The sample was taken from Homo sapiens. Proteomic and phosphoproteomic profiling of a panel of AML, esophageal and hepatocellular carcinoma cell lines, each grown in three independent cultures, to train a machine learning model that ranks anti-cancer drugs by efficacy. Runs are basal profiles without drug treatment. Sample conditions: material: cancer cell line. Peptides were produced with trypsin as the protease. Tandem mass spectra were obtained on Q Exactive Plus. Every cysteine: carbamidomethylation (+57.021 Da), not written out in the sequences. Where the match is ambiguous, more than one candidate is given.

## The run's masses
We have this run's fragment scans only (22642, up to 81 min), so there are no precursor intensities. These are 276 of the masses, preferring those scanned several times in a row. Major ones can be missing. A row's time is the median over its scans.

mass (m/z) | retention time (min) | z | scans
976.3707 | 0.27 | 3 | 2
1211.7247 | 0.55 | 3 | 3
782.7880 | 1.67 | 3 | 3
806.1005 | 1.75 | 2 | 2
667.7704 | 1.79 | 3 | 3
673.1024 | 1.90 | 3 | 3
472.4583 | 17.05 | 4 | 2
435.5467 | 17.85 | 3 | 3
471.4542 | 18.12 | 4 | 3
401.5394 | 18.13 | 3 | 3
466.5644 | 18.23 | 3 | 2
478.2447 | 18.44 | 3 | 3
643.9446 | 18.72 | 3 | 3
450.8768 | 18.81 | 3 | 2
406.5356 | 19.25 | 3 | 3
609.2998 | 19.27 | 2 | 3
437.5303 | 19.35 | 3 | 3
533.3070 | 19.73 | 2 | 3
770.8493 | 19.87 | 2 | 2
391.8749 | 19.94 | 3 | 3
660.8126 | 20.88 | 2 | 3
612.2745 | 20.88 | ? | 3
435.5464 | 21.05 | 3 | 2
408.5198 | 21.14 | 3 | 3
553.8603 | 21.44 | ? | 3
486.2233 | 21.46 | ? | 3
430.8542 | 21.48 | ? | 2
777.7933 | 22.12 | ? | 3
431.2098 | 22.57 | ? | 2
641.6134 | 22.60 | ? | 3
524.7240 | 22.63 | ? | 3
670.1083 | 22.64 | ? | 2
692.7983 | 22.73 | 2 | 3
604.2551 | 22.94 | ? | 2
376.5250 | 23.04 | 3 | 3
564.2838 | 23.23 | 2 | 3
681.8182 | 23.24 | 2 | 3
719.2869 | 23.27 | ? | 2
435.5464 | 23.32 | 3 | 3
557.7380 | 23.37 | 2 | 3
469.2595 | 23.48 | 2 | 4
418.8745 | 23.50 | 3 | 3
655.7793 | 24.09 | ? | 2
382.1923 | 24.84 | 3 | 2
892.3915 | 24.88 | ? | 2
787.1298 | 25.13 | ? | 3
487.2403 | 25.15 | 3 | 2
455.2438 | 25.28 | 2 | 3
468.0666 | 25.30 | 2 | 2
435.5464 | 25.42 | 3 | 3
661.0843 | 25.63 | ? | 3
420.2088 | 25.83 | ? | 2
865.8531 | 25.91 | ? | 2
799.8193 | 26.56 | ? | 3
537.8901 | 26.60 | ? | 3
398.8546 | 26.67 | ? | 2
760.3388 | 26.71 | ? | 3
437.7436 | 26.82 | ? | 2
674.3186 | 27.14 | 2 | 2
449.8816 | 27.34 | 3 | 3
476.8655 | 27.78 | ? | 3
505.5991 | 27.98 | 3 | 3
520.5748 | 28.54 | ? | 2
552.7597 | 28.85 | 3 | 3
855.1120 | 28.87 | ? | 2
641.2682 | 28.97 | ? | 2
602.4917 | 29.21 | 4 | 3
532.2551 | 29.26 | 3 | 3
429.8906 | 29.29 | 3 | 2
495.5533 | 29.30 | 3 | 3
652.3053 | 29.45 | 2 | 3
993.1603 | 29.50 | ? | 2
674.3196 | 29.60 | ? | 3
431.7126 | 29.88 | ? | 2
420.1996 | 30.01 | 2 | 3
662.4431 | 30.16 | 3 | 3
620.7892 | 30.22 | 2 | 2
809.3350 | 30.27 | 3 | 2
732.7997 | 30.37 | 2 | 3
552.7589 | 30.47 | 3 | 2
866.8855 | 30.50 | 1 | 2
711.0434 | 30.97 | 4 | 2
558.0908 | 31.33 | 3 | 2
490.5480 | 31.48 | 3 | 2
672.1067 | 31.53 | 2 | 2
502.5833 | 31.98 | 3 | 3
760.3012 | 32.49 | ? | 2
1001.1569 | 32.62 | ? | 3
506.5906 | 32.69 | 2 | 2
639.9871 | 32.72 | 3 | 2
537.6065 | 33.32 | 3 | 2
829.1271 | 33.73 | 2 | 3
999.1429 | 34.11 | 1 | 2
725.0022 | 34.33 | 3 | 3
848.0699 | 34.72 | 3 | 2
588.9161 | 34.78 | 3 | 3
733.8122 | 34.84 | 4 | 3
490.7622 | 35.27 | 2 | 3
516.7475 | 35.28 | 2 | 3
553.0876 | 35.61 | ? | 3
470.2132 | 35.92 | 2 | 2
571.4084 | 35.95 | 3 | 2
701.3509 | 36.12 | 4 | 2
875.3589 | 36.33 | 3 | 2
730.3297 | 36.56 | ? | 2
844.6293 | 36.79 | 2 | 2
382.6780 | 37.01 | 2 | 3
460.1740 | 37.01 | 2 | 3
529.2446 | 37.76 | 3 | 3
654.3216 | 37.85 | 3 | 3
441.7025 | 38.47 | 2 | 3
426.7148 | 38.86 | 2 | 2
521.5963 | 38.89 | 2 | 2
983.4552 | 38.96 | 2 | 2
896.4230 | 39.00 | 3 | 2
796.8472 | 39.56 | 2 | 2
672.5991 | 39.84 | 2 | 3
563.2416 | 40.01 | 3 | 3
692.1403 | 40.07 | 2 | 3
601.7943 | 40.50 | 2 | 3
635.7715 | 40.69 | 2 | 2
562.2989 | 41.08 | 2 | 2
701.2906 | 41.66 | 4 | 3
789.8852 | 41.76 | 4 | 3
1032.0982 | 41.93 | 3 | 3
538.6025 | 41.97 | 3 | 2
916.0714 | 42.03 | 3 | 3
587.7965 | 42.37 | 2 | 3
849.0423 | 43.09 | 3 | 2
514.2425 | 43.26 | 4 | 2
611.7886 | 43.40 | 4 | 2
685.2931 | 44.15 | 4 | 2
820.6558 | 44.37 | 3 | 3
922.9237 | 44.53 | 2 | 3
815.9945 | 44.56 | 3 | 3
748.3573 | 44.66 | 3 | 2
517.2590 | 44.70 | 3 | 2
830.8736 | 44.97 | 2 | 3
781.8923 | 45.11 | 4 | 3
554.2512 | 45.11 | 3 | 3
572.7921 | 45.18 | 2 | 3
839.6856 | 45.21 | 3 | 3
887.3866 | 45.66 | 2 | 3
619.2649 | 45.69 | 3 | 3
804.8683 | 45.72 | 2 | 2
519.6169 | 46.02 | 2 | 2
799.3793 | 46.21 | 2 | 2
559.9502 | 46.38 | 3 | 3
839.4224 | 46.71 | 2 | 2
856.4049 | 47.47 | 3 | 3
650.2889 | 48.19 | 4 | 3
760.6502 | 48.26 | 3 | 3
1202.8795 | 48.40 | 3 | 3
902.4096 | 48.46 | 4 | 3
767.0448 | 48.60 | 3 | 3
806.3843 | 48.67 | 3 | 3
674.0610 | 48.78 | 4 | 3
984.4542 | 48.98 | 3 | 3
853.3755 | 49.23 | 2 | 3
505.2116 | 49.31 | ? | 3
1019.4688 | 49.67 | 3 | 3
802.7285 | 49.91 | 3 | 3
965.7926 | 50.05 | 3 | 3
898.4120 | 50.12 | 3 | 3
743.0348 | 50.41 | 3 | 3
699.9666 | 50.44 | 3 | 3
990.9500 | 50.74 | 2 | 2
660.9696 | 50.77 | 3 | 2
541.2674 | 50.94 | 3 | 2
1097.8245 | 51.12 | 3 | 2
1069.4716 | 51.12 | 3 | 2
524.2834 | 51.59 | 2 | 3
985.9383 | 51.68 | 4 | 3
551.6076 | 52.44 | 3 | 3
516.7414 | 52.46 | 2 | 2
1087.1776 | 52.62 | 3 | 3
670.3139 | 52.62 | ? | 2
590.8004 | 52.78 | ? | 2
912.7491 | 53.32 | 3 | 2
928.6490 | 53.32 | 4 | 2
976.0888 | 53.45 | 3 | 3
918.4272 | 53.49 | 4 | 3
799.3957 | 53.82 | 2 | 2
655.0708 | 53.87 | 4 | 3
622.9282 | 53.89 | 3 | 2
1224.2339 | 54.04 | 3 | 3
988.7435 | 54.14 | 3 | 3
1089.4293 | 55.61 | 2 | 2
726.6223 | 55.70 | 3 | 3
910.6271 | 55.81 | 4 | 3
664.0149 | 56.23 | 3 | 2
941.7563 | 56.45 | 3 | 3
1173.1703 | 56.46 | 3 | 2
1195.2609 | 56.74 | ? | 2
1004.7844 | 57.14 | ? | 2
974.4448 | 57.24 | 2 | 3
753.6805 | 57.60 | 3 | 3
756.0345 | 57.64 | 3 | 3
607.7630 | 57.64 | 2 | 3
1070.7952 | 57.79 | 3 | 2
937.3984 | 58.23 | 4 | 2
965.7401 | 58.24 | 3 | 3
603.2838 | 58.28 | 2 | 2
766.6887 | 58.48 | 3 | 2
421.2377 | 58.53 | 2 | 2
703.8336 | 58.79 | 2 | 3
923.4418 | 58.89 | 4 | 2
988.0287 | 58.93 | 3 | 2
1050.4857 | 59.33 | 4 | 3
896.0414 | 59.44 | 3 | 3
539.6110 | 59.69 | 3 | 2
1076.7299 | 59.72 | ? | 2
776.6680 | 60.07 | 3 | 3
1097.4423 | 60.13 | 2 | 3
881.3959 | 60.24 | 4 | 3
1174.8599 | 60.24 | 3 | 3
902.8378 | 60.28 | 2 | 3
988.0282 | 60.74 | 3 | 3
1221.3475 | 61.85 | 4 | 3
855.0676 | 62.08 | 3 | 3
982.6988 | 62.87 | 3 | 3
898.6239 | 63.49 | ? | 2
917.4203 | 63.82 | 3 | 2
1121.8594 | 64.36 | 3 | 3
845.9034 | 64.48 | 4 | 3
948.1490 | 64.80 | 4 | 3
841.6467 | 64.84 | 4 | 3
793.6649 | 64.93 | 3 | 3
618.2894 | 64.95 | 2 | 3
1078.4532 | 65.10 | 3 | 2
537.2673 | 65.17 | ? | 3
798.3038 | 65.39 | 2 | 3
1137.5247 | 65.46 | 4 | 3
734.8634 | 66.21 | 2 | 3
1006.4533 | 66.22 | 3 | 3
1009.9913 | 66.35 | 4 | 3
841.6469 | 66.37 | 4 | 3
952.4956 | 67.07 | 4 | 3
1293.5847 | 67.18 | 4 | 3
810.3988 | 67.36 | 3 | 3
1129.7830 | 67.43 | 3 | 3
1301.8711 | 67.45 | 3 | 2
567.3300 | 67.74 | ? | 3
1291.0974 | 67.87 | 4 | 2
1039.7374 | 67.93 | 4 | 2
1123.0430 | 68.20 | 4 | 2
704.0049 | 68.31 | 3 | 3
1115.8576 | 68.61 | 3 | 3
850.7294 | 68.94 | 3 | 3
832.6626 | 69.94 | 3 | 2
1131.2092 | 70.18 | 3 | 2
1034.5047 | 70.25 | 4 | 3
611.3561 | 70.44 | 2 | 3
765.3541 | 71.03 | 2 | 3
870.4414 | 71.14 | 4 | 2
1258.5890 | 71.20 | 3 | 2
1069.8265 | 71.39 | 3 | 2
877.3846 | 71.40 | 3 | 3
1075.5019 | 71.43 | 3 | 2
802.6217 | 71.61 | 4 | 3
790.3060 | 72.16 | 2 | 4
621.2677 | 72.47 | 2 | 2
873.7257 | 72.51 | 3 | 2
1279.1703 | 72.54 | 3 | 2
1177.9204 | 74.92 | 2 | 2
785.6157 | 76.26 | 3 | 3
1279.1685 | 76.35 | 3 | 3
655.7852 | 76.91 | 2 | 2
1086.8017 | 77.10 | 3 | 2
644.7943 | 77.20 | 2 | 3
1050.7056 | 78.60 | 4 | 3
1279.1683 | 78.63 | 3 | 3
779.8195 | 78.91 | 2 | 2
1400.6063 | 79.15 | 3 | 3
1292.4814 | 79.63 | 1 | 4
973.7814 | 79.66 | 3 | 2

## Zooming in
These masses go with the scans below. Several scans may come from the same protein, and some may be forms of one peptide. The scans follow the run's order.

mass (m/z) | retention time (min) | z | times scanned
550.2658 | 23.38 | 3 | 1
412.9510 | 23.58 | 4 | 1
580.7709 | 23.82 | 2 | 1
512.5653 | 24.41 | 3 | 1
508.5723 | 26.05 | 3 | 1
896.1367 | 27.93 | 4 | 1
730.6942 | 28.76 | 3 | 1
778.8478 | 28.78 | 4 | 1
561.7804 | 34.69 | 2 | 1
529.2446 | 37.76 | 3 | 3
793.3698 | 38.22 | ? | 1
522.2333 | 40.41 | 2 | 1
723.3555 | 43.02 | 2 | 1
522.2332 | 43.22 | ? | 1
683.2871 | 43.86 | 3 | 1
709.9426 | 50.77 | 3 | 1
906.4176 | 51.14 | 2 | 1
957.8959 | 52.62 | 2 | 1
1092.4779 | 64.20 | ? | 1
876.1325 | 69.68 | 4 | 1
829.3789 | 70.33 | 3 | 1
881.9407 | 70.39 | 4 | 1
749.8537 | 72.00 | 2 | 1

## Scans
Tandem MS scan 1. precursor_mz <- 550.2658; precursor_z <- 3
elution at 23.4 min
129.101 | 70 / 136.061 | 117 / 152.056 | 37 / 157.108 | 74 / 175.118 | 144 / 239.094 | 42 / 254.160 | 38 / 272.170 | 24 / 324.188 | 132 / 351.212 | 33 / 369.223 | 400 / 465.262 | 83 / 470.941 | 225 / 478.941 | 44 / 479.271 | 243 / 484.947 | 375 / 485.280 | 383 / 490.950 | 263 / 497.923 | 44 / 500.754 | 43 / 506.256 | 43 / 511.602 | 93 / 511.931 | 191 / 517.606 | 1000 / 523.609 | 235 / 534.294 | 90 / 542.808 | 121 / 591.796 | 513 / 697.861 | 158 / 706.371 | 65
Assigned peaks:
- 175.12: y1 +R
- 272.17: y2 +P
- 369.22: y3 +P
- 254.16: b2 +RP
- 351.21: b3 +P
- 157.11: y1-H2O
- 324.19: b6-H3PO4²⁺
- 591.80: b10-H3PO4²⁺
- 517.61: precursor-H3PO4³⁺
Proposed peptide: RPPRAS[Phospho]PTRT[Phospho]PPR (0.95)

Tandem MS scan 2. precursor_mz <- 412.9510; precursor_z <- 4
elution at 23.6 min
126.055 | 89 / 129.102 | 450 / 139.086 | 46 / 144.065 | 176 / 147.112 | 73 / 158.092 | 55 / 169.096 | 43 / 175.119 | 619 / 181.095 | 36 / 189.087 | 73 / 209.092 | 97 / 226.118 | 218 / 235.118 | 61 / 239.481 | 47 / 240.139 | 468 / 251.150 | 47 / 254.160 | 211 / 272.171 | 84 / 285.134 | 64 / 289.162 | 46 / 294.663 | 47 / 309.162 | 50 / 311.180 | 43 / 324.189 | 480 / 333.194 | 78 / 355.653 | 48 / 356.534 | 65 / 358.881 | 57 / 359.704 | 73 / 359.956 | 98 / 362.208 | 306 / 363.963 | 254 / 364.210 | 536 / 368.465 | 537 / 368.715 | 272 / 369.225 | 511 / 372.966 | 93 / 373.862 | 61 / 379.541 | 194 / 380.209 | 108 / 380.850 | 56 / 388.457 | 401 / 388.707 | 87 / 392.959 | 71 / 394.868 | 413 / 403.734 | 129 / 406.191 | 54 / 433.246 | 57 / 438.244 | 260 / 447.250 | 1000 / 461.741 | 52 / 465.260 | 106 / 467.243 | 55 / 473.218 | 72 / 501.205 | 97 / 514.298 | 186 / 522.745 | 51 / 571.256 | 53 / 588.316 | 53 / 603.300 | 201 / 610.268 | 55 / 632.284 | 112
Same neutral mass as scan 1, in a different charge state and at about the same time. Shared peaks include scan 1's b2, y1, y2 and y3.
Assigned peaks:
- 175.12: y1 +R
- 272.17: y2 +P
- 369.23: y3 +P
- 254.16: b2 +RP
- 158.09: y1-NH3
- 403.73: y7-H3PO4²⁺
- 522.75: y9-H3PO4²⁺
- 324.19: b6-H3PO4²⁺
- 632.28: b10-NH3²⁺
- 388.46: precursor-H3PO4⁴⁺
- 388.71: precursor-H3PO4⁴⁺ M+1
Proposed peptide: RPPRAS[Phospho]PTRT[Phospho]PPR (0.85); else RPPRAS[Phospho]PT[Phospho]RTPPR (0.15)
The peaks do not settle the modification site.

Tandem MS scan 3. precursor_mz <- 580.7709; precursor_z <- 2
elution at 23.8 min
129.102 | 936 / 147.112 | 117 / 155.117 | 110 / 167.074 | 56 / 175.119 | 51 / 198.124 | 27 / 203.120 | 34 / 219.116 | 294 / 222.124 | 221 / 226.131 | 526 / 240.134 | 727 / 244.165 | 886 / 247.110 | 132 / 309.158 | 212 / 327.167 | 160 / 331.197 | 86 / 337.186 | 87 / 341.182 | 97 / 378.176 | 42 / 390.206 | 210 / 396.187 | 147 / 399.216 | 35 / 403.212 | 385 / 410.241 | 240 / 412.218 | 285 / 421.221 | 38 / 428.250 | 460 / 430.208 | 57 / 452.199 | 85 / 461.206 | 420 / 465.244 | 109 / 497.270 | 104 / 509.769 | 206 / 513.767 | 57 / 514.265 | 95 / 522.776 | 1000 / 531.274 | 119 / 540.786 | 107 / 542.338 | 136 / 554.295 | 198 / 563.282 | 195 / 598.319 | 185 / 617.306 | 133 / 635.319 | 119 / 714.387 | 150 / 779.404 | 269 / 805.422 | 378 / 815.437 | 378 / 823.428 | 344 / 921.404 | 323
Assigned peaks:
- 147.11: y1 +K
- 244.17: y2 +P
- 331.20: y3 +S
- 921.40: y9
- 461.21: y9²⁺
- 240.13: b3 +APA
- 129.10: y1-H2O
- 823.43: y9-H3PO4
- 412.22: y9-H3PO4²⁺
- 452.20: y9-H2O²⁺
- 222.12: b3-H2O
- 337.19: internal PAAP
Proposed peptide: APAAPAPS[Phospho]SSPK (0.30); else APAAPAPSS[Phospho]SPK (0.10); else APAAPAPSSS[Phospho]PK (0.05); else other (0.55)
The peaks do not settle the modification site.

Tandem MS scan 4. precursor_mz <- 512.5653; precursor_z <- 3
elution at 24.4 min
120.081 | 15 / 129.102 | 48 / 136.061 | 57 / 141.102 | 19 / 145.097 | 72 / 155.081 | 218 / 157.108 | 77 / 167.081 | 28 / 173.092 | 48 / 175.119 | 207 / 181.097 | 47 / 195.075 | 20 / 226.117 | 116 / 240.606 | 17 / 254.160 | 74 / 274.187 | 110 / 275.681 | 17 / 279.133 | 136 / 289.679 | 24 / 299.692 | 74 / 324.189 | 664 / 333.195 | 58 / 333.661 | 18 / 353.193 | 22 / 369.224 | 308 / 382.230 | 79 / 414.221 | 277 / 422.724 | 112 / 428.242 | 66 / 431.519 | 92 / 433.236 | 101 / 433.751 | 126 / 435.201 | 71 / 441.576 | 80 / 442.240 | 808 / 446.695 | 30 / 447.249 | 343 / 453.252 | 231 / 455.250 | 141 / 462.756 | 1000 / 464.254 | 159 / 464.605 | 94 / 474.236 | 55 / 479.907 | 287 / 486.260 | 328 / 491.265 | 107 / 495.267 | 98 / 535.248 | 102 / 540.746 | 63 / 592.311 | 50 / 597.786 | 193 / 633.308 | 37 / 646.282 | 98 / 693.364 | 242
Assigned peaks:
- 175.12: y1 +R
- 369.22: y3 +PP
- 254.16: b2 +RP
- 289.68: b5²⁺ +PRA
- 157.11: y1-H2O
- 495.27: y5-H3PO4
- 693.36: y7-H3PO4
- 324.19: b6-H3PO4²⁺
- 535.25: b10-H3PO4²⁺
- 479.91: precursor-H3PO4³⁺
Proposed peptide: RPPRAS[Phospho]PTGS[Phospho]PPR (0.95)

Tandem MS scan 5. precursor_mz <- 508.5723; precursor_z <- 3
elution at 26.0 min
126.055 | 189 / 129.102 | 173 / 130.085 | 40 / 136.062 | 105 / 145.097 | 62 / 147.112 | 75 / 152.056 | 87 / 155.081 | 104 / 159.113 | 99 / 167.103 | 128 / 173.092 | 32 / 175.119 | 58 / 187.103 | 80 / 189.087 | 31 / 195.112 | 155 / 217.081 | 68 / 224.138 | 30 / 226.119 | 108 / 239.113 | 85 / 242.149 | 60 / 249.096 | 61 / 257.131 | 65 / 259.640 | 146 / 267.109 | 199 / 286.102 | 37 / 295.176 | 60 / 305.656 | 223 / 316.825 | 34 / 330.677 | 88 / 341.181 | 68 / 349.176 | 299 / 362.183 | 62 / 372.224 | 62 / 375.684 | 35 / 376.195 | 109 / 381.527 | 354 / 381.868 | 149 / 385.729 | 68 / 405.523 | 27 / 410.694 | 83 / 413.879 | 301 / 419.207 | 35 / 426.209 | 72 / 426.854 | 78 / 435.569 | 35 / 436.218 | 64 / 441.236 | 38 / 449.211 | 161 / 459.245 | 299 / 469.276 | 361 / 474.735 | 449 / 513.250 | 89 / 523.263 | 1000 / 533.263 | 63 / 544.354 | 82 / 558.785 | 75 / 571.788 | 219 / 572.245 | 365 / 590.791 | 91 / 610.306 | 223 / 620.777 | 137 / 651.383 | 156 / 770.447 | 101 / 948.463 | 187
Assigned peaks:
- 175.12: y1 +R
- 376.20: y3 +SN
- 513.25: y4 +H
- 257.13: y4²⁺
- 610.31: y5 +P
- 305.66: y5²⁺
- 572.25: y10²⁺
- 620.78: y11²⁺ +P
- 375.68: y7-H3PO4²⁺
- 426.21: y8-H3PO4²⁺
- 948.46: y9-H3PO4
- 474.74: y9-H3PO4²⁺
- 523.26: y10-H3PO4²⁺
- 571.79: y11-H3PO4²⁺
- 159.11: a2
Proposed peptide: VSPPPPTAS[Phospho]PHSNR (0.75); else VSPPPPT[Phospho]ASPHSNR (0.25)
The peaks do not settle the modification site.

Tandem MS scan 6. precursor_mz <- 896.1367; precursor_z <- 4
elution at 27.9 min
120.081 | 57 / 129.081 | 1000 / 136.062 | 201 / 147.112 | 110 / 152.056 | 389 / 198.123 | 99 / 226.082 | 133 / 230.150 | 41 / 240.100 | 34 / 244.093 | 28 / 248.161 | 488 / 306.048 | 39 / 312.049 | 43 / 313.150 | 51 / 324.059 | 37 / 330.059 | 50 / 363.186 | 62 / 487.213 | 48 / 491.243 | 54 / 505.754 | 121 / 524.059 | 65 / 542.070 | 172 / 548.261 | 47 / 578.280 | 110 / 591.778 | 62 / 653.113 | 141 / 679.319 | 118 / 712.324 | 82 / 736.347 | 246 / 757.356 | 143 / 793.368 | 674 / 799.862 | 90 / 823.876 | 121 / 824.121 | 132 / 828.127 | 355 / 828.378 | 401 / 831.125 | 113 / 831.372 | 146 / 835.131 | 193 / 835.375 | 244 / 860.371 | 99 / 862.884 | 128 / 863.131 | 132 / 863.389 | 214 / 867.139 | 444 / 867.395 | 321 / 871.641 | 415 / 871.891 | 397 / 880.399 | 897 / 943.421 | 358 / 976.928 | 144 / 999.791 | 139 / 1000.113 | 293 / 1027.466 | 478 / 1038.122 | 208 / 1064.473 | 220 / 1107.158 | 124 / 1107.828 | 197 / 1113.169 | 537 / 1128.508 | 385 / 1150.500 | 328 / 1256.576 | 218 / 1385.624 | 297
Assigned peaks:
- 147.11: y1 +K
- 248.16: y2 +T
- 363.19: y3 +D
- 491.24: y4 +Q
- 578.28: y5 +S
- 679.32: y6 +T
- 736.35: y7 +G
- 793.37: y8 +G
- 880.40: y9 +S
- 1027.47: y10 +F
- 1128.51: y11 +T
- 1256.58: y12 +Q
- 1385.62: y13 +E
- 757.36: y14²⁺ +K
- 943.42: y18²⁺
- 1064.47: y20²⁺ +NQ
- 1150.50: y22²⁺ +GD
- 999.79: y29³⁺
- 1038.12: y30³⁺ +D
- 230.15: y2-H2O
- 863.39: y9-NH3
- 244.09: b3-H3PO4
- 324.06: b3-H2O
- 487.21: b5-H3PO4
- 799.86: b16-H3PO4²⁺
- 828.38: b17-H3PO4²⁺
- 871.64: precursor-H3PO4⁴⁺
- 313.15: internal PSQ
- 120.08: immonium F
- 871.89: precursor-H3PO4⁴⁺ M+1
Proposed peptide: S[Phospho]SSKDSRPSQAAGDNQGDEAKEQTFSGGTSQDTK (0.40); else SS[Phospho]SKDSRPSQAAGDNQGDEAKEQTFSGGTSQDTK (0.20); else SSS[Phospho]KDSRPSQAAGDNQGDEAKEQTFSGGTSQDTK (0.15); else SSSKDSRPS[Phospho]QAAGDNQGDEAKEQTFSGGTSQDTK (0.10); else other (0.15)
The peaks do not settle the modification site.

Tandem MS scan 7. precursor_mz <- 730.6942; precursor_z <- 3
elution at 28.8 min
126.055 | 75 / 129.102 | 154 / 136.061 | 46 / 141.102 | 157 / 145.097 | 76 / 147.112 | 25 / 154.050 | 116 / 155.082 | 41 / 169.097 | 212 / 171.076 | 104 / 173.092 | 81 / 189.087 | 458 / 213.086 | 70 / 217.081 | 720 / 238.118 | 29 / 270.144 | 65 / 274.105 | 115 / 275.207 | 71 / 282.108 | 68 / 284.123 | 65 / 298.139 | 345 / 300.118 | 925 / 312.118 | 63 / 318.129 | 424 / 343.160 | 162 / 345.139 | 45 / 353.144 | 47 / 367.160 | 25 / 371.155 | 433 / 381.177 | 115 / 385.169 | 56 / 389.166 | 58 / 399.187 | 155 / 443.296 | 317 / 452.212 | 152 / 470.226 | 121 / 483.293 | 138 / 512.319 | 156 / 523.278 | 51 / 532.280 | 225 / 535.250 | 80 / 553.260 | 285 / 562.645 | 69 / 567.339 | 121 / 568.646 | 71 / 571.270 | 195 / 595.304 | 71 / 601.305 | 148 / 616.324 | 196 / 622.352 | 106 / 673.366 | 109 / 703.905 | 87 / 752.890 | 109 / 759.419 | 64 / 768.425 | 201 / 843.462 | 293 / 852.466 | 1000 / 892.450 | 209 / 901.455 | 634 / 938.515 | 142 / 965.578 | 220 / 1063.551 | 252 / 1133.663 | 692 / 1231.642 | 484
Assigned peaks:
- 147.11: y1 +K
- 275.21: y2 +K
- 443.30: y4 +PA
- 1063.55: y9
- 532.28: y9²⁺
- 1231.64: y11 +PA
- 616.32: y11²⁺
- 752.89: y14²⁺ +TAT
- 901.46: y17²⁺ +PAE
- 217.08: b2 +SE
- 318.13: b3 +T
- 389.17: b4 +A
- 129.10: y1-H2O
- 512.32: y5-H3PO4
- 965.58: y9-H3PO4
- 483.29: y9-H3PO4²⁺
- 523.28: y9-H2O²⁺
- 1133.66: y11-H3PO4
- 567.34: y11-H3PO4²⁺
- 703.91: y14-H3PO4²⁺
- 768.43: y15-H3PO4²⁺
- 852.47: y17-H3PO4²⁺
- 892.45: y17-H2O²⁺
- 938.52: y19-H3PO4²⁺
- 300.12: b3-H2O
- 371.16: b4-H2O
- 189.09: a2
- 141.10: internal AP-CO
- 145.10: internal TA-CO
- 155.08: internal TA-H2O
- 169.10: internal AP
- 173.09: internal TA
- 270.14: internal TAP
- 298.14: internal PAE
- 399.19: internal ETAP
- 470.23: internal PAETA
- 571.27: internal PAETAT
- 622.35: internal PAPVEK
Proposed peptide: SETAPAETATPAPVEKS[Phospho]PAKK (0.99)

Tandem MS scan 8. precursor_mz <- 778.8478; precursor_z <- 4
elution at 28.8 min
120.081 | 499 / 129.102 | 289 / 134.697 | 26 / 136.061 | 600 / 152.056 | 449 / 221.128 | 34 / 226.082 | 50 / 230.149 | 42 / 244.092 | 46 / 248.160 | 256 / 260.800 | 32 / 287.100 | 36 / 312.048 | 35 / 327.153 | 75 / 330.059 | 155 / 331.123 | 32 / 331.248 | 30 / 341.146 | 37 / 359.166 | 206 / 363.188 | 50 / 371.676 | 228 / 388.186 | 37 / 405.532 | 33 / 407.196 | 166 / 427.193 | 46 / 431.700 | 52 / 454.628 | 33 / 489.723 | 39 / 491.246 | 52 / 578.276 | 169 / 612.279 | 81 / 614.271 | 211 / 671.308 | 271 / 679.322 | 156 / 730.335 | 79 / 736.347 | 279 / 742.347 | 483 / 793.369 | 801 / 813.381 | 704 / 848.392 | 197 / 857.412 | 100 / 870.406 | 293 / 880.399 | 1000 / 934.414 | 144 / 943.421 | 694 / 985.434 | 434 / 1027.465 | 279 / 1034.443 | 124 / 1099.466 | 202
Assigned peaks:
- 248.16: y2 +TK
- 363.19: y3 +D
- 491.25: y4 +Q
- 578.28: y5 +S
- 679.32: y6 +T
- 736.35: y7 +G
- 793.37: y8 +G
- 880.40: y9 +S
- 1027.47: y10 +F
- 943.42: y18²⁺
- 359.17: b3 +DSR
- 671.31: b6 +PSQ
- 742.35: b7 +A
- 371.68: b7²⁺
- 813.38: b8 +A
- 407.20: b8²⁺
- 870.41: b9 +G
- 985.43: b10 +D
- 1099.47: b11 +N
- 614.27: b12²⁺ +Q
- 129.10: y1-H2O
- 230.15: y2-H2O
- 388.19: y8-H2O²⁺
- 431.70: y9-H2O²⁺
- 848.39: y16-H2O²⁺
- 934.41: y18-H2O²⁺
- 327.15: b6-H2O²⁺
- 427.19: b9-NH3²⁺
- 1034.44: b20-H2O²⁺
- 244.09: internal QD
- 287.10: internal GDN
- 331.12: internal SQD
- 120.08: immonium F
Proposed peptide: DSRPSQAAGDNQGDEAKEQTFSGGTSQDTK (0.99)

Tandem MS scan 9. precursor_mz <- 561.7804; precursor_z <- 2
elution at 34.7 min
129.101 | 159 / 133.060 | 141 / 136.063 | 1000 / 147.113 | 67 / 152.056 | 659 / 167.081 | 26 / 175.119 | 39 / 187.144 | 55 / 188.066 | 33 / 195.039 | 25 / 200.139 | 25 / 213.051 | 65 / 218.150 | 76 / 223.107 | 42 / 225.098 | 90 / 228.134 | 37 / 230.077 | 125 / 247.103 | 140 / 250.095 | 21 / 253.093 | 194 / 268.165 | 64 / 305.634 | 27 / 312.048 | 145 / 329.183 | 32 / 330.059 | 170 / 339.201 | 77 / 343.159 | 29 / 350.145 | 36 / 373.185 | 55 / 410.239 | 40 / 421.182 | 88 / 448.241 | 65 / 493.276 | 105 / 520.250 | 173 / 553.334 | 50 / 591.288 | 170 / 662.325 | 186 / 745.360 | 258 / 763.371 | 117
Assigned peaks:
- 133.06: y1 +N
- 247.10: y2 +N
- 253.09: b2 +DH
- 350.15: b3 +P
- 421.18: b4 +A
- 520.25: b5 +V
- 591.29: b6 +A
- 662.33: b7 +A
- 763.37: b8 +T
- 230.08: y2-NH3
- 343.16: y3-NH3
- 745.36: b8-H2O
- 373.19: b8-H2O²⁺
- 225.10: a2
- 268.17: internal PAV
- 329.18: internal TLN
- 339.20: internal PAVA
- 410.24: internal PAVAA
Proposed peptide: DHPAVAATLNN (0.99)

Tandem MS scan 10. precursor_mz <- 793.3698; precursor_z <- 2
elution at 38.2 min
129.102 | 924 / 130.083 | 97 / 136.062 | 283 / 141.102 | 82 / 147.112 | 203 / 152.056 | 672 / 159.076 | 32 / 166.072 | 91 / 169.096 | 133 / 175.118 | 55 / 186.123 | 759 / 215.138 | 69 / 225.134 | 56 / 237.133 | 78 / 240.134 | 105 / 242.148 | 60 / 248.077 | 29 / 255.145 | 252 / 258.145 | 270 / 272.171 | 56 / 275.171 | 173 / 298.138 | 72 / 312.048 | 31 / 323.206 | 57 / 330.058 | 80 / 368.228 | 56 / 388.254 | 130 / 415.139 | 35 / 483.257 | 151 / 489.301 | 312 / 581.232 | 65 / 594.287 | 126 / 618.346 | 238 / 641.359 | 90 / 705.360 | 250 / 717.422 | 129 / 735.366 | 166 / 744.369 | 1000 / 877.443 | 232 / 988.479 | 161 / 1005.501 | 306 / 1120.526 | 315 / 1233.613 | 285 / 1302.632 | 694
Assigned peaks:
- 147.11: y1 +K
- 275.17: y2 +Q
- 388.25: y3 +L
- 489.30: y4 +T
- 618.35: y5 +E
- 877.44: y7 +CV
- 1005.50: y8 +Q
- 1120.53: y9 +D
- 1233.61: y10 +L
- 186.12: b2 +GK
- 581.23: b5 +S[Phospho]LD
- 129.10: y1-H2O
- 258.15: y2-NH3
- 988.48: y8-NH3
- 1302.63: y11-H3PO4
- 169.10: b2-NH3
- 255.15: b3-H3PO4
- 368.23: b4-H3PO4
- 483.26: b5-H3PO4
- 215.14: internal TL
- 242.15: internal LQ
Proposed peptide: GKS[Phospho]LDQCVETLQK (0.99)

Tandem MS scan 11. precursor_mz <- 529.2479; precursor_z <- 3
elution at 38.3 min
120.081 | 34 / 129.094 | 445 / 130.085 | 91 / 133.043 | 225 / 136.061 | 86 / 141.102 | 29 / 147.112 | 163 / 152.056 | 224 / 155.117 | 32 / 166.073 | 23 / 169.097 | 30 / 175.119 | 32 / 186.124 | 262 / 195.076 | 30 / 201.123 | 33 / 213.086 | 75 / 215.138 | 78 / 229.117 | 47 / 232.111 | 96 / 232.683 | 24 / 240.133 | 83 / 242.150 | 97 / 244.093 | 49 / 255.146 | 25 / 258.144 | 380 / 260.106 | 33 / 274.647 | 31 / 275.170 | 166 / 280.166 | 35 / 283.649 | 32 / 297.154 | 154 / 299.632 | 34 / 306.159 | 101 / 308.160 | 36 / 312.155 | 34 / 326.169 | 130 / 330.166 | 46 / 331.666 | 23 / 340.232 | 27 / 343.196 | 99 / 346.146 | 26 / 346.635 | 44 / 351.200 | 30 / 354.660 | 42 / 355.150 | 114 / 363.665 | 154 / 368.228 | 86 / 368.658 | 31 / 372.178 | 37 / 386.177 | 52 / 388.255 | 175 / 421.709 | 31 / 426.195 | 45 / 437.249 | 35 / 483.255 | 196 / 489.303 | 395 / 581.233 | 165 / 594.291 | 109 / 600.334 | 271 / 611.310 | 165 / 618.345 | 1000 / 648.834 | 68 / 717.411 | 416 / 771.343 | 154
The same neutral mass as scan 10, in a different charge state and at about the same time. Recurring here: that scan's b2, b5, y1, y2, y3, y4 and y5.
Assigned peaks:
- 147.11: y1 +K
- 275.17: y2 +Q
- 388.26: y3 +L
- 489.30: y4 +T
- 618.35: y5 +E
- 717.41: y6 +V
- 186.12: b2 +GK
- 581.23: b5 +S[Phospho]LD
- 355.15: b6²⁺ +Q
- 130.09: y1-NH3
- 258.14: y2-NH3
- 600.33: y5-H2O
- 169.10: b2-NH3
- 255.15: b3-H3PO4
- 368.23: b4-H3PO4
- 483.26: b5-H3PO4
- 611.31: b6-H3PO4
- 306.16: b6-H3PO4²⁺
- 346.15: b6-H2O²⁺
- 346.64: b6-NH3²⁺
- 771.34: b7-H3PO4
- 386.18: b7-H3PO4²⁺
- 201.12: internal LD-CO
- 215.14: internal TL
- 229.12: internal LD
- 232.11: internal CV-CO
- 242.15: internal LQ
- 244.09: internal DQ
- 260.11: internal CV
- 312.16: internal VET-H2O
- 330.17: internal VET
- 343.20: internal TLQ
- 133.04: immonium C(cam)
Proposed peptide: GKS[Phospho]LDQCVETLQK (0.99)

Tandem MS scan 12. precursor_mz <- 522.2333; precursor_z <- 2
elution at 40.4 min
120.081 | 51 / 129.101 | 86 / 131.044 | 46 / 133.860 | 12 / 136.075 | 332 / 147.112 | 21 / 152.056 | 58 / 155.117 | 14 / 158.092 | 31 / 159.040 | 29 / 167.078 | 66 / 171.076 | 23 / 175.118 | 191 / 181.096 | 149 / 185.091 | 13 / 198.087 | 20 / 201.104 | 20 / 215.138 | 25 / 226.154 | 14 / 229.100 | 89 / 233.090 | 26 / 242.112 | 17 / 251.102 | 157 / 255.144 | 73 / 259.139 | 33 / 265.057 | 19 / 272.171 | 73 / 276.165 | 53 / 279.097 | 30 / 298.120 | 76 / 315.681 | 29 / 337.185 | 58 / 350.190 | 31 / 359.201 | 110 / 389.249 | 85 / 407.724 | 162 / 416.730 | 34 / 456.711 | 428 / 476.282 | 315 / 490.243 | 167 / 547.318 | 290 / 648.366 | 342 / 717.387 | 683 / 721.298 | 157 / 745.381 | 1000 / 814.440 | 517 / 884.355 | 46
Assigned peaks:
- 175.12: y1 +R
- 276.17: y2 +T
- 389.25: y3 +L
- 476.28: y4 +S
- 547.32: y5 +A
- 648.37: y6 +T
- 456.71: y8²⁺ +PS[Phospho]
- 229.10: b2 +MP
- 158.09: y1-NH3
- 259.14: y2-NH3
- 315.68: y6-H2O²⁺
- 717.39: y7-H3PO4
- 359.20: y7-H3PO4²⁺
- 814.44: y8-H3PO4
- 407.72: y8-H3PO4²⁺
- 298.12: b3-H3PO4
- 201.10: a2
- 215.14: internal LT
- 265.06: internal PS[Phospho]
Proposed peptide: MPS[Phospho]TASLTR (0.98)

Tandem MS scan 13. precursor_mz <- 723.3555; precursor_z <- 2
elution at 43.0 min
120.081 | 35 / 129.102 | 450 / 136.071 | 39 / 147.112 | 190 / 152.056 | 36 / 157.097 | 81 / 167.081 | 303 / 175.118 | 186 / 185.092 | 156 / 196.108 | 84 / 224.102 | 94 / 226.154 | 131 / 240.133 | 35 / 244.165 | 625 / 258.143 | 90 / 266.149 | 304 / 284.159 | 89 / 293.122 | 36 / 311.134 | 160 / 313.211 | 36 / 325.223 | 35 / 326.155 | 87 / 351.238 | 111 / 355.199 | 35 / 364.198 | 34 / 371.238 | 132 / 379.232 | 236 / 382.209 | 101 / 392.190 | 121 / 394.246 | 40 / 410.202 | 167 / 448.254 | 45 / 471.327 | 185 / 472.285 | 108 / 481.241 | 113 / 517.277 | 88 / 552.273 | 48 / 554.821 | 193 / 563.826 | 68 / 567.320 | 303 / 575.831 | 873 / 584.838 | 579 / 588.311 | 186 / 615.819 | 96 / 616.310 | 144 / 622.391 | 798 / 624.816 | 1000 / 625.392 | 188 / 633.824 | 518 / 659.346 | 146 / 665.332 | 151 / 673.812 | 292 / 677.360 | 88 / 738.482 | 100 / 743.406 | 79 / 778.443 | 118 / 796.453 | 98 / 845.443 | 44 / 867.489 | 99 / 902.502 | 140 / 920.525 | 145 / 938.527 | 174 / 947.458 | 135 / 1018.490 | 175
Assigned peaks:
- 147.11: y1 +K
- 244.17: y2 +P
- 622.39: y6
- 796.45: y8 +SS
- 867.49: y9 +A
- 938.53: y10 +A
- 129.10: y1-H2O
- 226.15: y2-H2O
- 778.44: y8-H2O
- 920.53: y10-H2O
- 224.10: b3-H2O
- 311.13: b4-H3PO4
- 410.20: b5-H3PO4
- 481.24: b6-H3PO4
- 552.27: b7-H3PO4
- 266.15: internal PPA
- 379.23: internal PPAI
Proposed peptide: GSPS[Phospho]VAASSPPAIPK (0.85); else GS[Phospho]PSVAASSPPAIPK (0.10)
The peaks do not settle the modification site.

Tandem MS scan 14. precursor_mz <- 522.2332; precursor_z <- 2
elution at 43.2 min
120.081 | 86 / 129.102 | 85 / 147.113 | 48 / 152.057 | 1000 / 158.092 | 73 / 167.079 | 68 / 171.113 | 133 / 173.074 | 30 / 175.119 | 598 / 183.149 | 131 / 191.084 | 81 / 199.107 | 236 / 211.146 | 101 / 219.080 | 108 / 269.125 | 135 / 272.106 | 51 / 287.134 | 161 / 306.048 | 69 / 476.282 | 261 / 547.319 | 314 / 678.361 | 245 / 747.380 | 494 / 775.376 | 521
Assigned peaks:
- 175.12: y1 +R
- 476.28: y4 +SLT
- 547.32: y5 +A
- 678.36: y6 +M
- 199.11: b2 +TP
- 158.09: y1-NH3
- 747.38: y7-H3PO4
- 171.11: a2
Proposed peptide: TPS[Phospho]MASLTR (0.99)

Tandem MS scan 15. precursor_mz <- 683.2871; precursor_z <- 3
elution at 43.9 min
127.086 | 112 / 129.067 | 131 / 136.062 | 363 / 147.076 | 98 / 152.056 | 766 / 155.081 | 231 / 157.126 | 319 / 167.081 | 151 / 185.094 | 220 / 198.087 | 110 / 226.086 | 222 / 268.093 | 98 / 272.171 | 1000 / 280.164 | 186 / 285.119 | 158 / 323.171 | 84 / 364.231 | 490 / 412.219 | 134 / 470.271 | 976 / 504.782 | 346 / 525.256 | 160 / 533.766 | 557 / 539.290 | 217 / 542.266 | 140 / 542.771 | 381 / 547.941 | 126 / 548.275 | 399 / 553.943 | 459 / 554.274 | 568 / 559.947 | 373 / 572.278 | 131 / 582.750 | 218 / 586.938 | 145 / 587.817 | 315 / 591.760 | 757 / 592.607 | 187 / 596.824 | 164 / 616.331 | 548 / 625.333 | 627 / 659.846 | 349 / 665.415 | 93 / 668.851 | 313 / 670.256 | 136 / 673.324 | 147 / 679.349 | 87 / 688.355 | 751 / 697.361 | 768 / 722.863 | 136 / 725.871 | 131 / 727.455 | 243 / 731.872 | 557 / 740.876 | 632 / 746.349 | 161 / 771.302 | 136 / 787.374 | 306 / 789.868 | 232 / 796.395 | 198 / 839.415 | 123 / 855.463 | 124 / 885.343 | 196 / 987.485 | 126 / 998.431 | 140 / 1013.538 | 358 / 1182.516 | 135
Assigned peaks:
- 272.17: y2 +PR
- 727.46: y6
- 364.23: y6²⁺
- 470.27: y8²⁺ +PD
- 746.35: y14²⁺
- 789.87: y15²⁺ +S
- 504.78: y9-H3PO4²⁺
- 596.82: y11-H3PO4²⁺
- 625.33: y12-H3PO4²⁺
- 668.85: y13-H3PO4²⁺
- 697.36: y14-H3PO4²⁺
- 740.88: y15-H3PO4²⁺
Proposed peptide: S[Phospho]SSQSGSGPSS[Phospho]PDSVLRPR (0.50); else SS[Phospho]SQSGSGPSS[Phospho]PDSVLRPR (0.30); else SSS[Phospho]QSGSGPSS[Phospho]PDSVLRPR (0.15)
The peaks do not settle the modification site.

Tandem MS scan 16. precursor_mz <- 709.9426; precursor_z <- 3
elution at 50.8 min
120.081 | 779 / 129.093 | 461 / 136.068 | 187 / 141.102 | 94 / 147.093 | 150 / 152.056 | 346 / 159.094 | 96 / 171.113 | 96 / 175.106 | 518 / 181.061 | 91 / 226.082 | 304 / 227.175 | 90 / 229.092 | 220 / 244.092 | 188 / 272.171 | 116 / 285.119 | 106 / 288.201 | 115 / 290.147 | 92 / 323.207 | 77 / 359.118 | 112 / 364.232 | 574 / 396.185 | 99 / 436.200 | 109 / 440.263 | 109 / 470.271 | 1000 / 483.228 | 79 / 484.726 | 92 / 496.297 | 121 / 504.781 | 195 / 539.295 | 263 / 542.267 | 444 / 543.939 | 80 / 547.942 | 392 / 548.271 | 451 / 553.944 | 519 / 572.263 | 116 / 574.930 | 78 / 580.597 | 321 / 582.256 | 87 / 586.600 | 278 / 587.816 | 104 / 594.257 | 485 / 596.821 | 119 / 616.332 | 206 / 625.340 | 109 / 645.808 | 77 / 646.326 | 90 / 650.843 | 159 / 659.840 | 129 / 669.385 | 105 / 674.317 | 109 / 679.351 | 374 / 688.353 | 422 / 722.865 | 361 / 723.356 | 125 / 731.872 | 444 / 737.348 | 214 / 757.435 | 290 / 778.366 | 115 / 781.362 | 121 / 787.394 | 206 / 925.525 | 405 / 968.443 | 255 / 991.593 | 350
Assigned peaks:
- 272.17: y2 +PR
- 364.23: y6²⁺
- 470.27: y8²⁺ +PD
- 645.81: y11²⁺ +PSS[Phospho]
- 674.32: y12²⁺ +G
- 504.78: y9-H3PO4²⁺
- 596.82: y11-H3PO4²⁺
- 625.34: y12-H3PO4²⁺
- 737.35: y14-H3PO4²⁺
- 244.09: b3-H3PO4
Proposed peptide: S[Phospho]SSQSGS[Phospho]GPSS[Phospho]PDSVLRPR (0.20); else SSS[Phospho]QSGS[Phospho]GPSS[Phospho]PDSVLRPR (0.15); else SS[Phospho]SQSGS[Phospho]GPSS[Phospho]PDSVLRPR (0.15); else SSSQS[Phospho]GS[Phospho]GPSS[Phospho]PDSVLRPR (0.10); else other (0.40)
The peaks do not settle the modification site.

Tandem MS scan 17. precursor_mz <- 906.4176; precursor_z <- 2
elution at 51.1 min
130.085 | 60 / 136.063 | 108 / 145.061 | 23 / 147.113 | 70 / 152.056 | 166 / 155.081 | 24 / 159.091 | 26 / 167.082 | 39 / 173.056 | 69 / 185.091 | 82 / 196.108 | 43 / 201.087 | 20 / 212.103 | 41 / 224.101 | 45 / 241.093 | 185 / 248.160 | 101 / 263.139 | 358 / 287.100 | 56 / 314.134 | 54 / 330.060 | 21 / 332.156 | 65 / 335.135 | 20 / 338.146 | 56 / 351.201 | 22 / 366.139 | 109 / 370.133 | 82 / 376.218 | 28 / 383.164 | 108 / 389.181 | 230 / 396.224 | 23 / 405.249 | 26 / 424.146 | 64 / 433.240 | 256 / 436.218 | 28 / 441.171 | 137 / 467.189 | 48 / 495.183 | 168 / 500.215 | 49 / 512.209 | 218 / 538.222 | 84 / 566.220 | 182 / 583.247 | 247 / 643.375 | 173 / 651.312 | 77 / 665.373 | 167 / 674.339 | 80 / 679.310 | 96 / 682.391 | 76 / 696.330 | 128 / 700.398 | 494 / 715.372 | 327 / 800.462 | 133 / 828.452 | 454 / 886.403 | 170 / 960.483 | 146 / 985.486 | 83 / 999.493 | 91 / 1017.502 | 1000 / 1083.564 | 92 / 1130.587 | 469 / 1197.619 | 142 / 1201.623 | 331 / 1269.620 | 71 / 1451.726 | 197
Assigned peaks:
- 263.14: y2 +PF
- 715.37: b6
- 828.45: b7 +L
- 1197.62: b11
- 332.16: y3-H3PO4
- 389.18: y4-H3PO4
- 886.40: y9-H3PO4
- 999.49: y10-H3PO4
- 1269.62: y12-H3PO4
- 185.09: b2-H2O
- 314.13: b3-H2O
- 1451.73: b14-H3PO4
- 800.46: a7
Proposed peptide: TTEINRLPSANQGS[Phospho]PF (0.99)

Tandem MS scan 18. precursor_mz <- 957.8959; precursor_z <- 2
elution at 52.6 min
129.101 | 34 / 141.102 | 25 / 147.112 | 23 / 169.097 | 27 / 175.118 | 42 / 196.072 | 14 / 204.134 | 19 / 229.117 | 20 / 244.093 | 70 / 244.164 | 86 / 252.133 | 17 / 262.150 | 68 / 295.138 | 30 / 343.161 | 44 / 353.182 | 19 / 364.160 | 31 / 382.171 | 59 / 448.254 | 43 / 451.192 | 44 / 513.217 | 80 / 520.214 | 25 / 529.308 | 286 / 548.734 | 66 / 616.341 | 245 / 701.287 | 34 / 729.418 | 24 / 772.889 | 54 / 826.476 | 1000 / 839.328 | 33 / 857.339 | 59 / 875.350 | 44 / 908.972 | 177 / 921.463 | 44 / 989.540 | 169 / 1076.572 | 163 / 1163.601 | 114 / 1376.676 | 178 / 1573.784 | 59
Assigned peaks:
- 175.12: y1 +R
- 262.15: y2 +S
- 529.31: y5 +PAV
- 616.34: y6 +S
- 729.42: y7 +I
- 826.48: y8 +P
- 989.54: y9 +Y
- 1076.57: y10 +S
- 1163.60: y11 +S
- 1376.68: y14-H3PO4
- 244.09: b3-H3PO4
- 343.16: b4-H3PO4
- 141.10: internal PA-CO
- 169.10: internal PA
Proposed peptide: SS[Phospho]SVGS[Phospho]SSSYPISPAVSR (0.30); else SSS[Phospho]VGS[Phospho]SSSYPISPAVSR (0.25); else S[Phospho]SSVGS[Phospho]SSSYPISPAVSR (0.15); else SS[Phospho]SVGSS[Phospho]SSYPISPAVSR (0.10); else other (0.20)
The peaks do not settle the modification site.

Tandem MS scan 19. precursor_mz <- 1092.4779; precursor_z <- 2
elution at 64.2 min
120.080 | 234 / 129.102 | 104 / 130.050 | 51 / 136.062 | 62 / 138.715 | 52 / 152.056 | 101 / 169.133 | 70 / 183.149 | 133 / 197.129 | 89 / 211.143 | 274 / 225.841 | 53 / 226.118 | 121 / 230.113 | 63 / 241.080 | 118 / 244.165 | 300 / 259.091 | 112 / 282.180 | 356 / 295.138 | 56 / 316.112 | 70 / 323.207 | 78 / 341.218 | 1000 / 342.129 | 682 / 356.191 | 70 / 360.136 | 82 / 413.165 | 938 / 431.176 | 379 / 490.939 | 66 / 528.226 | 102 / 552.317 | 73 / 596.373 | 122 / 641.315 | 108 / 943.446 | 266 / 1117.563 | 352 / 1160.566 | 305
Assigned peaks:
- 130.05: b1 +[Acetyl]-S
- 259.09: b2 +E
- 360.14: b3 +T
- 431.18: b4 +A
- 528.23: b5 +P
- 129.10: y1-H2O
- 241.08: b2-H2O
- 342.13: b3-H2O
- 413.17: b4-H2O
Proposed peptide: [Acetyl]-SETAPAETAT[Phospho]PAPVEKS[Phospho]PAK (0.65); else [Acetyl]-SETAPAET[Phospho]ATPAPVEKS[Phospho]PAK (0.20)
The peaks do not settle the modification site.

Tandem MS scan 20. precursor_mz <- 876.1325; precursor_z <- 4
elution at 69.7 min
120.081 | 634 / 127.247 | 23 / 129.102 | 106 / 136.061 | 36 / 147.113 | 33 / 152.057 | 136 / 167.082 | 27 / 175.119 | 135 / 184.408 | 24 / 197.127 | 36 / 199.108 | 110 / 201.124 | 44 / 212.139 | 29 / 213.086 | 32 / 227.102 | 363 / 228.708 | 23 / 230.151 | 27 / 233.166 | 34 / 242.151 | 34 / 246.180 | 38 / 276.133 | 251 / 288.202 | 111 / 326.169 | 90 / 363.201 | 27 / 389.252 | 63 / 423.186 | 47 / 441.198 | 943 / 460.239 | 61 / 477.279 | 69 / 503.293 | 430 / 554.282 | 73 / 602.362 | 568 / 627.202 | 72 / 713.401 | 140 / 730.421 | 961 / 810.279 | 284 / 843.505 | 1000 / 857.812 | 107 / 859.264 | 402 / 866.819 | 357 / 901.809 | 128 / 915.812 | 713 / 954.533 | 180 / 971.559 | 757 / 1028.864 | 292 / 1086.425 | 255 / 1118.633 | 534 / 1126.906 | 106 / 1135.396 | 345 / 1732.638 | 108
Assigned peaks:
- 175.12: y1 +R
- 288.20: y2 +L
- 389.25: y3 +T
- 503.29: y4 +N
- 602.36: y5 +V
- 730.42: y6 +Q
- 843.51: y7 +L
- 971.56: y8 +Q
- 1118.63: y9 +F
- 230.15: b2 +KT
- 627.20: b5 +S[Phospho]DD
- 859.26: b15²⁺
- 915.81: b16²⁺ +I
- 1028.86: b18²⁺ +PE
- 713.40: y6-NH3
- 954.53: y8-NH3
- 477.28: y8-H2O²⁺
- 212.14: b2-H2O
- 810.28: b15-H3PO4²⁺
- 1732.64: b16-H3PO4
- 866.82: b16-H3PO4²⁺
- 1126.91: b20-H2O²⁺
- 199.11: internal PE-CO
- 227.10: internal PE
- 242.15: internal QL
- 276.13: internal FQ
- 326.17: internal DIP
- 441.20: internal PEVD
- 554.28: internal PEVDL
- 120.08: immonium F
Proposed peptide: KTS[Phospho]DDGGDS[Phospho]PEHDTDIPEVDLFQLQVNTLR (0.75); else KT[Phospho]SDDGGDS[Phospho]PEHDTDIPEVDLFQLQVNTLR (0.10); else other (0.15)
The peaks do not settle the modification site.

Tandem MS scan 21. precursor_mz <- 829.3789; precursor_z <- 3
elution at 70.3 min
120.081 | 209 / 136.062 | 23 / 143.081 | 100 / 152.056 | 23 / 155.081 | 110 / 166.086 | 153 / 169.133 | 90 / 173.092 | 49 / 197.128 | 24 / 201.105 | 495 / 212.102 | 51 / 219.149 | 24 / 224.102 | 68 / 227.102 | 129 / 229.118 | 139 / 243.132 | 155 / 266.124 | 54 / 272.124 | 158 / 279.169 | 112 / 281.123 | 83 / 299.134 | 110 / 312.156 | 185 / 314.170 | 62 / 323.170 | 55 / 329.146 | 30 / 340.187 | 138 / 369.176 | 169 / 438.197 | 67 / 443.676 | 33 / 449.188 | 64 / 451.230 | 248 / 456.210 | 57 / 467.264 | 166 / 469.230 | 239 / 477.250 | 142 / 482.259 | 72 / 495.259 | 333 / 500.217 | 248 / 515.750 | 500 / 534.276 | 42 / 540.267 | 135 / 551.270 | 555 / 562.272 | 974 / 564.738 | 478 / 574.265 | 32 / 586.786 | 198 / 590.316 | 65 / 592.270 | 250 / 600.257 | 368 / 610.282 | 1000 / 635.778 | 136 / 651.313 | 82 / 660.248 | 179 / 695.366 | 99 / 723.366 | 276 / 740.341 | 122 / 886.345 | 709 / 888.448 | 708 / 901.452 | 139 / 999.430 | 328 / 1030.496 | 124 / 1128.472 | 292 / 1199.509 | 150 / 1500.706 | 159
Assigned peaks:
- 166.09: y1 +F
- 279.17: y2 +L
- 590.32: y5 +PVD
- 888.45: y9
- 266.12: b2 +HQ
- 660.25: b5 +NS[Phospho]L
- 886.35: b7 +PE
- 443.68: b7²⁺
- 999.43: b8 +L
- 500.22: b8²⁺
- 1128.47: b9 +E
- 564.74: b9²⁺
- 1199.51: b10 +A
- 600.26: b10²⁺
- 635.78: b11²⁺ +A
- 449.19: b4-H3PO4
- 562.27: b5-H3PO4
- 901.45: b8-H3PO4
- 451.23: b8-H3PO4²⁺
- 1030.50: b9-H3PO4
- 515.75: b9-H3PO4²⁺
- 551.27: b10-H3PO4²⁺
- 586.79: b11-H3PO4²⁺
- 651.31: b12-H3PO4²⁺
- 1500.71: b15-H3PO4
- 143.08: internal AA
- 155.08: internal PG
- 169.13: internal PV-CO
- 197.13: internal PV
- 227.10: internal PE
- 229.12: internal DL
- 243.13: internal EL
- 272.12: internal EAA
- 299.13: internal PGSG
- 312.16: internal PVD
- 314.17: internal LEA
- 329.15: internal AEAG
- 340.19: internal LPE
- 369.18: internal GPVD
- 469.23: internal PELE
- 495.26: internal PGSGPV
- 540.27: internal PELEA
- 120.08: immonium F
Proposed peptide: HQNS[Phospho]LPELEAAEAGAPGSGPVDLF (0.99)

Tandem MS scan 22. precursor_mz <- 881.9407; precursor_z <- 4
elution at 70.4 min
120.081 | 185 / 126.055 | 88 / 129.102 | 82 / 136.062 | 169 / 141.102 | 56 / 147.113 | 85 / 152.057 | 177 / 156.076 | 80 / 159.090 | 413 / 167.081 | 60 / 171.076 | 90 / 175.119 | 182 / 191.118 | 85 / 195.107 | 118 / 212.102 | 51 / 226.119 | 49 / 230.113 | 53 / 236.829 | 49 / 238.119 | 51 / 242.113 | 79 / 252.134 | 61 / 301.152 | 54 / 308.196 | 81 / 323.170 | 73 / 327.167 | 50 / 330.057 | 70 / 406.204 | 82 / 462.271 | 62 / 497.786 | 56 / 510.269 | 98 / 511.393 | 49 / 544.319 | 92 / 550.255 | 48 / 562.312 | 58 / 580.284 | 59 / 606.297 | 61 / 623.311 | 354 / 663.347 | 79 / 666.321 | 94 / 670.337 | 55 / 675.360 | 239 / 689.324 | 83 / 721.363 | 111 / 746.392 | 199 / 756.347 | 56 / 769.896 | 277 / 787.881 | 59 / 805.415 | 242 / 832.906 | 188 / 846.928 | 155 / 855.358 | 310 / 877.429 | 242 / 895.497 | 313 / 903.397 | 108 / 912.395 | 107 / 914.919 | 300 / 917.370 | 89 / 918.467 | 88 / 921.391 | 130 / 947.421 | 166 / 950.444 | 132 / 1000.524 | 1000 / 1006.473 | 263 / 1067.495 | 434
Assigned peaks:
- 175.12: y1 +R
- 544.32: y4 +QIQ
- 675.36: y5 +M
- 746.39: y6 +A
- 877.43: y7 +M
- 1006.47: y8 +E
- 721.36: y13²⁺
- 769.90: y14²⁺ +P
- 846.93: y16²⁺ +PG
- 1000.52: y19²⁺ +PPL
- 903.40: b9
- 580.28: y10-NH3²⁺
- 510.27: b6-H3PO4
- 805.42: b9-H3PO4
- 252.13: internal PGP
- 301.15: internal QTA
- 308.20: internal PPL
- 323.17: internal PPQ
- 327.17: internal PQT
- 462.27: internal PPLPG
- 623.31: internal PPQTAQ
Proposed peptide: AAGQVT[Phospho]PPTPPQTAQPPLPGPPPAAVEMAMQIQR (0.75); else AAGQVTPPT[Phospho]PPQTAQPPLPGPPPAAVEMAMQIQR (0.15)
The peaks do not settle the modification site.

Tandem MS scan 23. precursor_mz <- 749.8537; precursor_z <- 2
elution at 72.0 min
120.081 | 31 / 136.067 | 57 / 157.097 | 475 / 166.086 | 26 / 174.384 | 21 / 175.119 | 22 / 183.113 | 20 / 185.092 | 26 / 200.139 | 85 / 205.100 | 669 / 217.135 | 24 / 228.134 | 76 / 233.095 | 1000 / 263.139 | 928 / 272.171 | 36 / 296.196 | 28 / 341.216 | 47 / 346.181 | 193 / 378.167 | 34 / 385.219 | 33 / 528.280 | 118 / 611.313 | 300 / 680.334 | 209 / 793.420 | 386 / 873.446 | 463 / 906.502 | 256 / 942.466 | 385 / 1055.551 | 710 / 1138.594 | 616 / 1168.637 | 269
Assigned peaks:
- 166.09: y1 +F
- 263.14: y2 +P
- 378.17: y3 +D
- 873.45: y7
- 233.10: b2 +TM
- 346.18: b3 +I
- 942.47: y8-H3PO4
- 1055.55: y9-H3PO4
- 1168.64: y10-H3PO4
- 528.28: b5-H3PO4
- 1138.59: b10-H3PO4
- 205.10: a2
- 385.22: internal RLD
- 611.31: internal PERLD
- 120.08: immonium F
Proposed peptide: TMIIS[Phospho]PERLDPF (0.99)

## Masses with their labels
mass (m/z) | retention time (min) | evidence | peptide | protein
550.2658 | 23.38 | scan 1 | RPPRAS[Phospho]PTRT[Phospho]PPR | Uncharacterized protein DKFZp434B061 (Q9UF83)
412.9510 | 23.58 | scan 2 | RPPRAS[Phospho]PTRT[Phospho]PPR (site uncertain) | Uncharacterized protein DKFZp434B061 (Q9UF83)
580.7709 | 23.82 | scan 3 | APAAPAPS[Phospho]SSPK (only a guess) | ZNF592, if the peptide is right
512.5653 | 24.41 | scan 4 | RPPRAS[Phospho]PTGS[Phospho]PPR | Uncharacterized protein DKFZp434B061 (Q9UF83)
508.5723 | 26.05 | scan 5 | VSPPPPTAS[Phospho]PHSNR (site uncertain) | IRF2BP2
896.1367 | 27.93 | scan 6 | S[Phospho]SSKDSRPSQAAGDNQGDEAKEQTFSGGTSQDTK (site uncertain) | THRAP3
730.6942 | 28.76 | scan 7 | SETAPAETATPAPVEKS[Phospho]PAKK | H1-5
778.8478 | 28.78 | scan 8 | DSRPSQAAGDNQGDEAKEQTFSGGTSQDTK | THRAP3
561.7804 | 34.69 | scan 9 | DHPAVAATLNN | KLC4 (or a close relative)
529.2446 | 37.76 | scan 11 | GKS[Phospho]LDQCVETLQK | ZGPAT
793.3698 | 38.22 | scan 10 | GKS[Phospho]LDQCVETLQK | ZGPAT
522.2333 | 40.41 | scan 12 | MPS[Phospho]TASLTR | Uncharacterized protein DKFZp434B061 (Q9UF83)
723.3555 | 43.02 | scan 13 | GSPS[Phospho]VAASSPPAIPK (site uncertain) | ZNF592
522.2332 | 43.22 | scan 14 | TPS[Phospho]MASLTR | Uncharacterized protein DKFZp434B061 (Q9UF83)
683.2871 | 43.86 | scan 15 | S[Phospho]SSQSGSGPSS[Phospho]PDSVLRPR (site uncertain) | LRCH4
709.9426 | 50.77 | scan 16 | S[Phospho]SSQSGS[Phospho]GPSS[Phospho]PDSVLRPR (only a guess) | LRCH4, if the peptide is right
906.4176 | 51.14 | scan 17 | TTEINRLPSANQGS[Phospho]PF | ESCO2
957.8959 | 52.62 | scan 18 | SS[Phospho]SVGS[Phospho]SSSYPISPAVSR (only a guess) | PLEC, if the peptide is right
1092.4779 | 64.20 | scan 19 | [Acetyl]-SETAPAETAT[Phospho]PAPVEKS[Phospho]PAK (site uncertain) | H1-5
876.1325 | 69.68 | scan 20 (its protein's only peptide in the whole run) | KTS[Phospho]DDGGDS[Phospho]PEHDTDIPEVDLFQLQVNTLR (site uncertain) | SAP30L (rests on one peptide)
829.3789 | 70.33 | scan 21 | HQNS[Phospho]LPELEAAEAGAPGSGPVDLF | LENG1
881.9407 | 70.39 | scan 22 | AAGQVT[Phospho]PPTPPQTAQPPLPGPPPAAVEMAMQIQR (site uncertain) | EP300
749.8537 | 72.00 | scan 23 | TMIIS[Phospho]PERLDPF | SF3B1

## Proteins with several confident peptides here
- Scans 1, 2, 4, 12 and 14: 4 peptides of Uncharacterized protein DKFZp434B061 (Q9UF83). These scans cover residues 207-219, 242-254, 411-419 and 537-545 of its 564 residues.
- Scans 6 and 8: 2 peptides of Thyroid hormone receptor-associated protein 3 (THRAP3, Q9Y2W1). These scans cover residues 182-215 of its 955 residues.
- Scans 7 and 19: 2 peptides of Histone H1.5 (H1-5, P16401). These scans cover residues 2-22 of its 226 residues.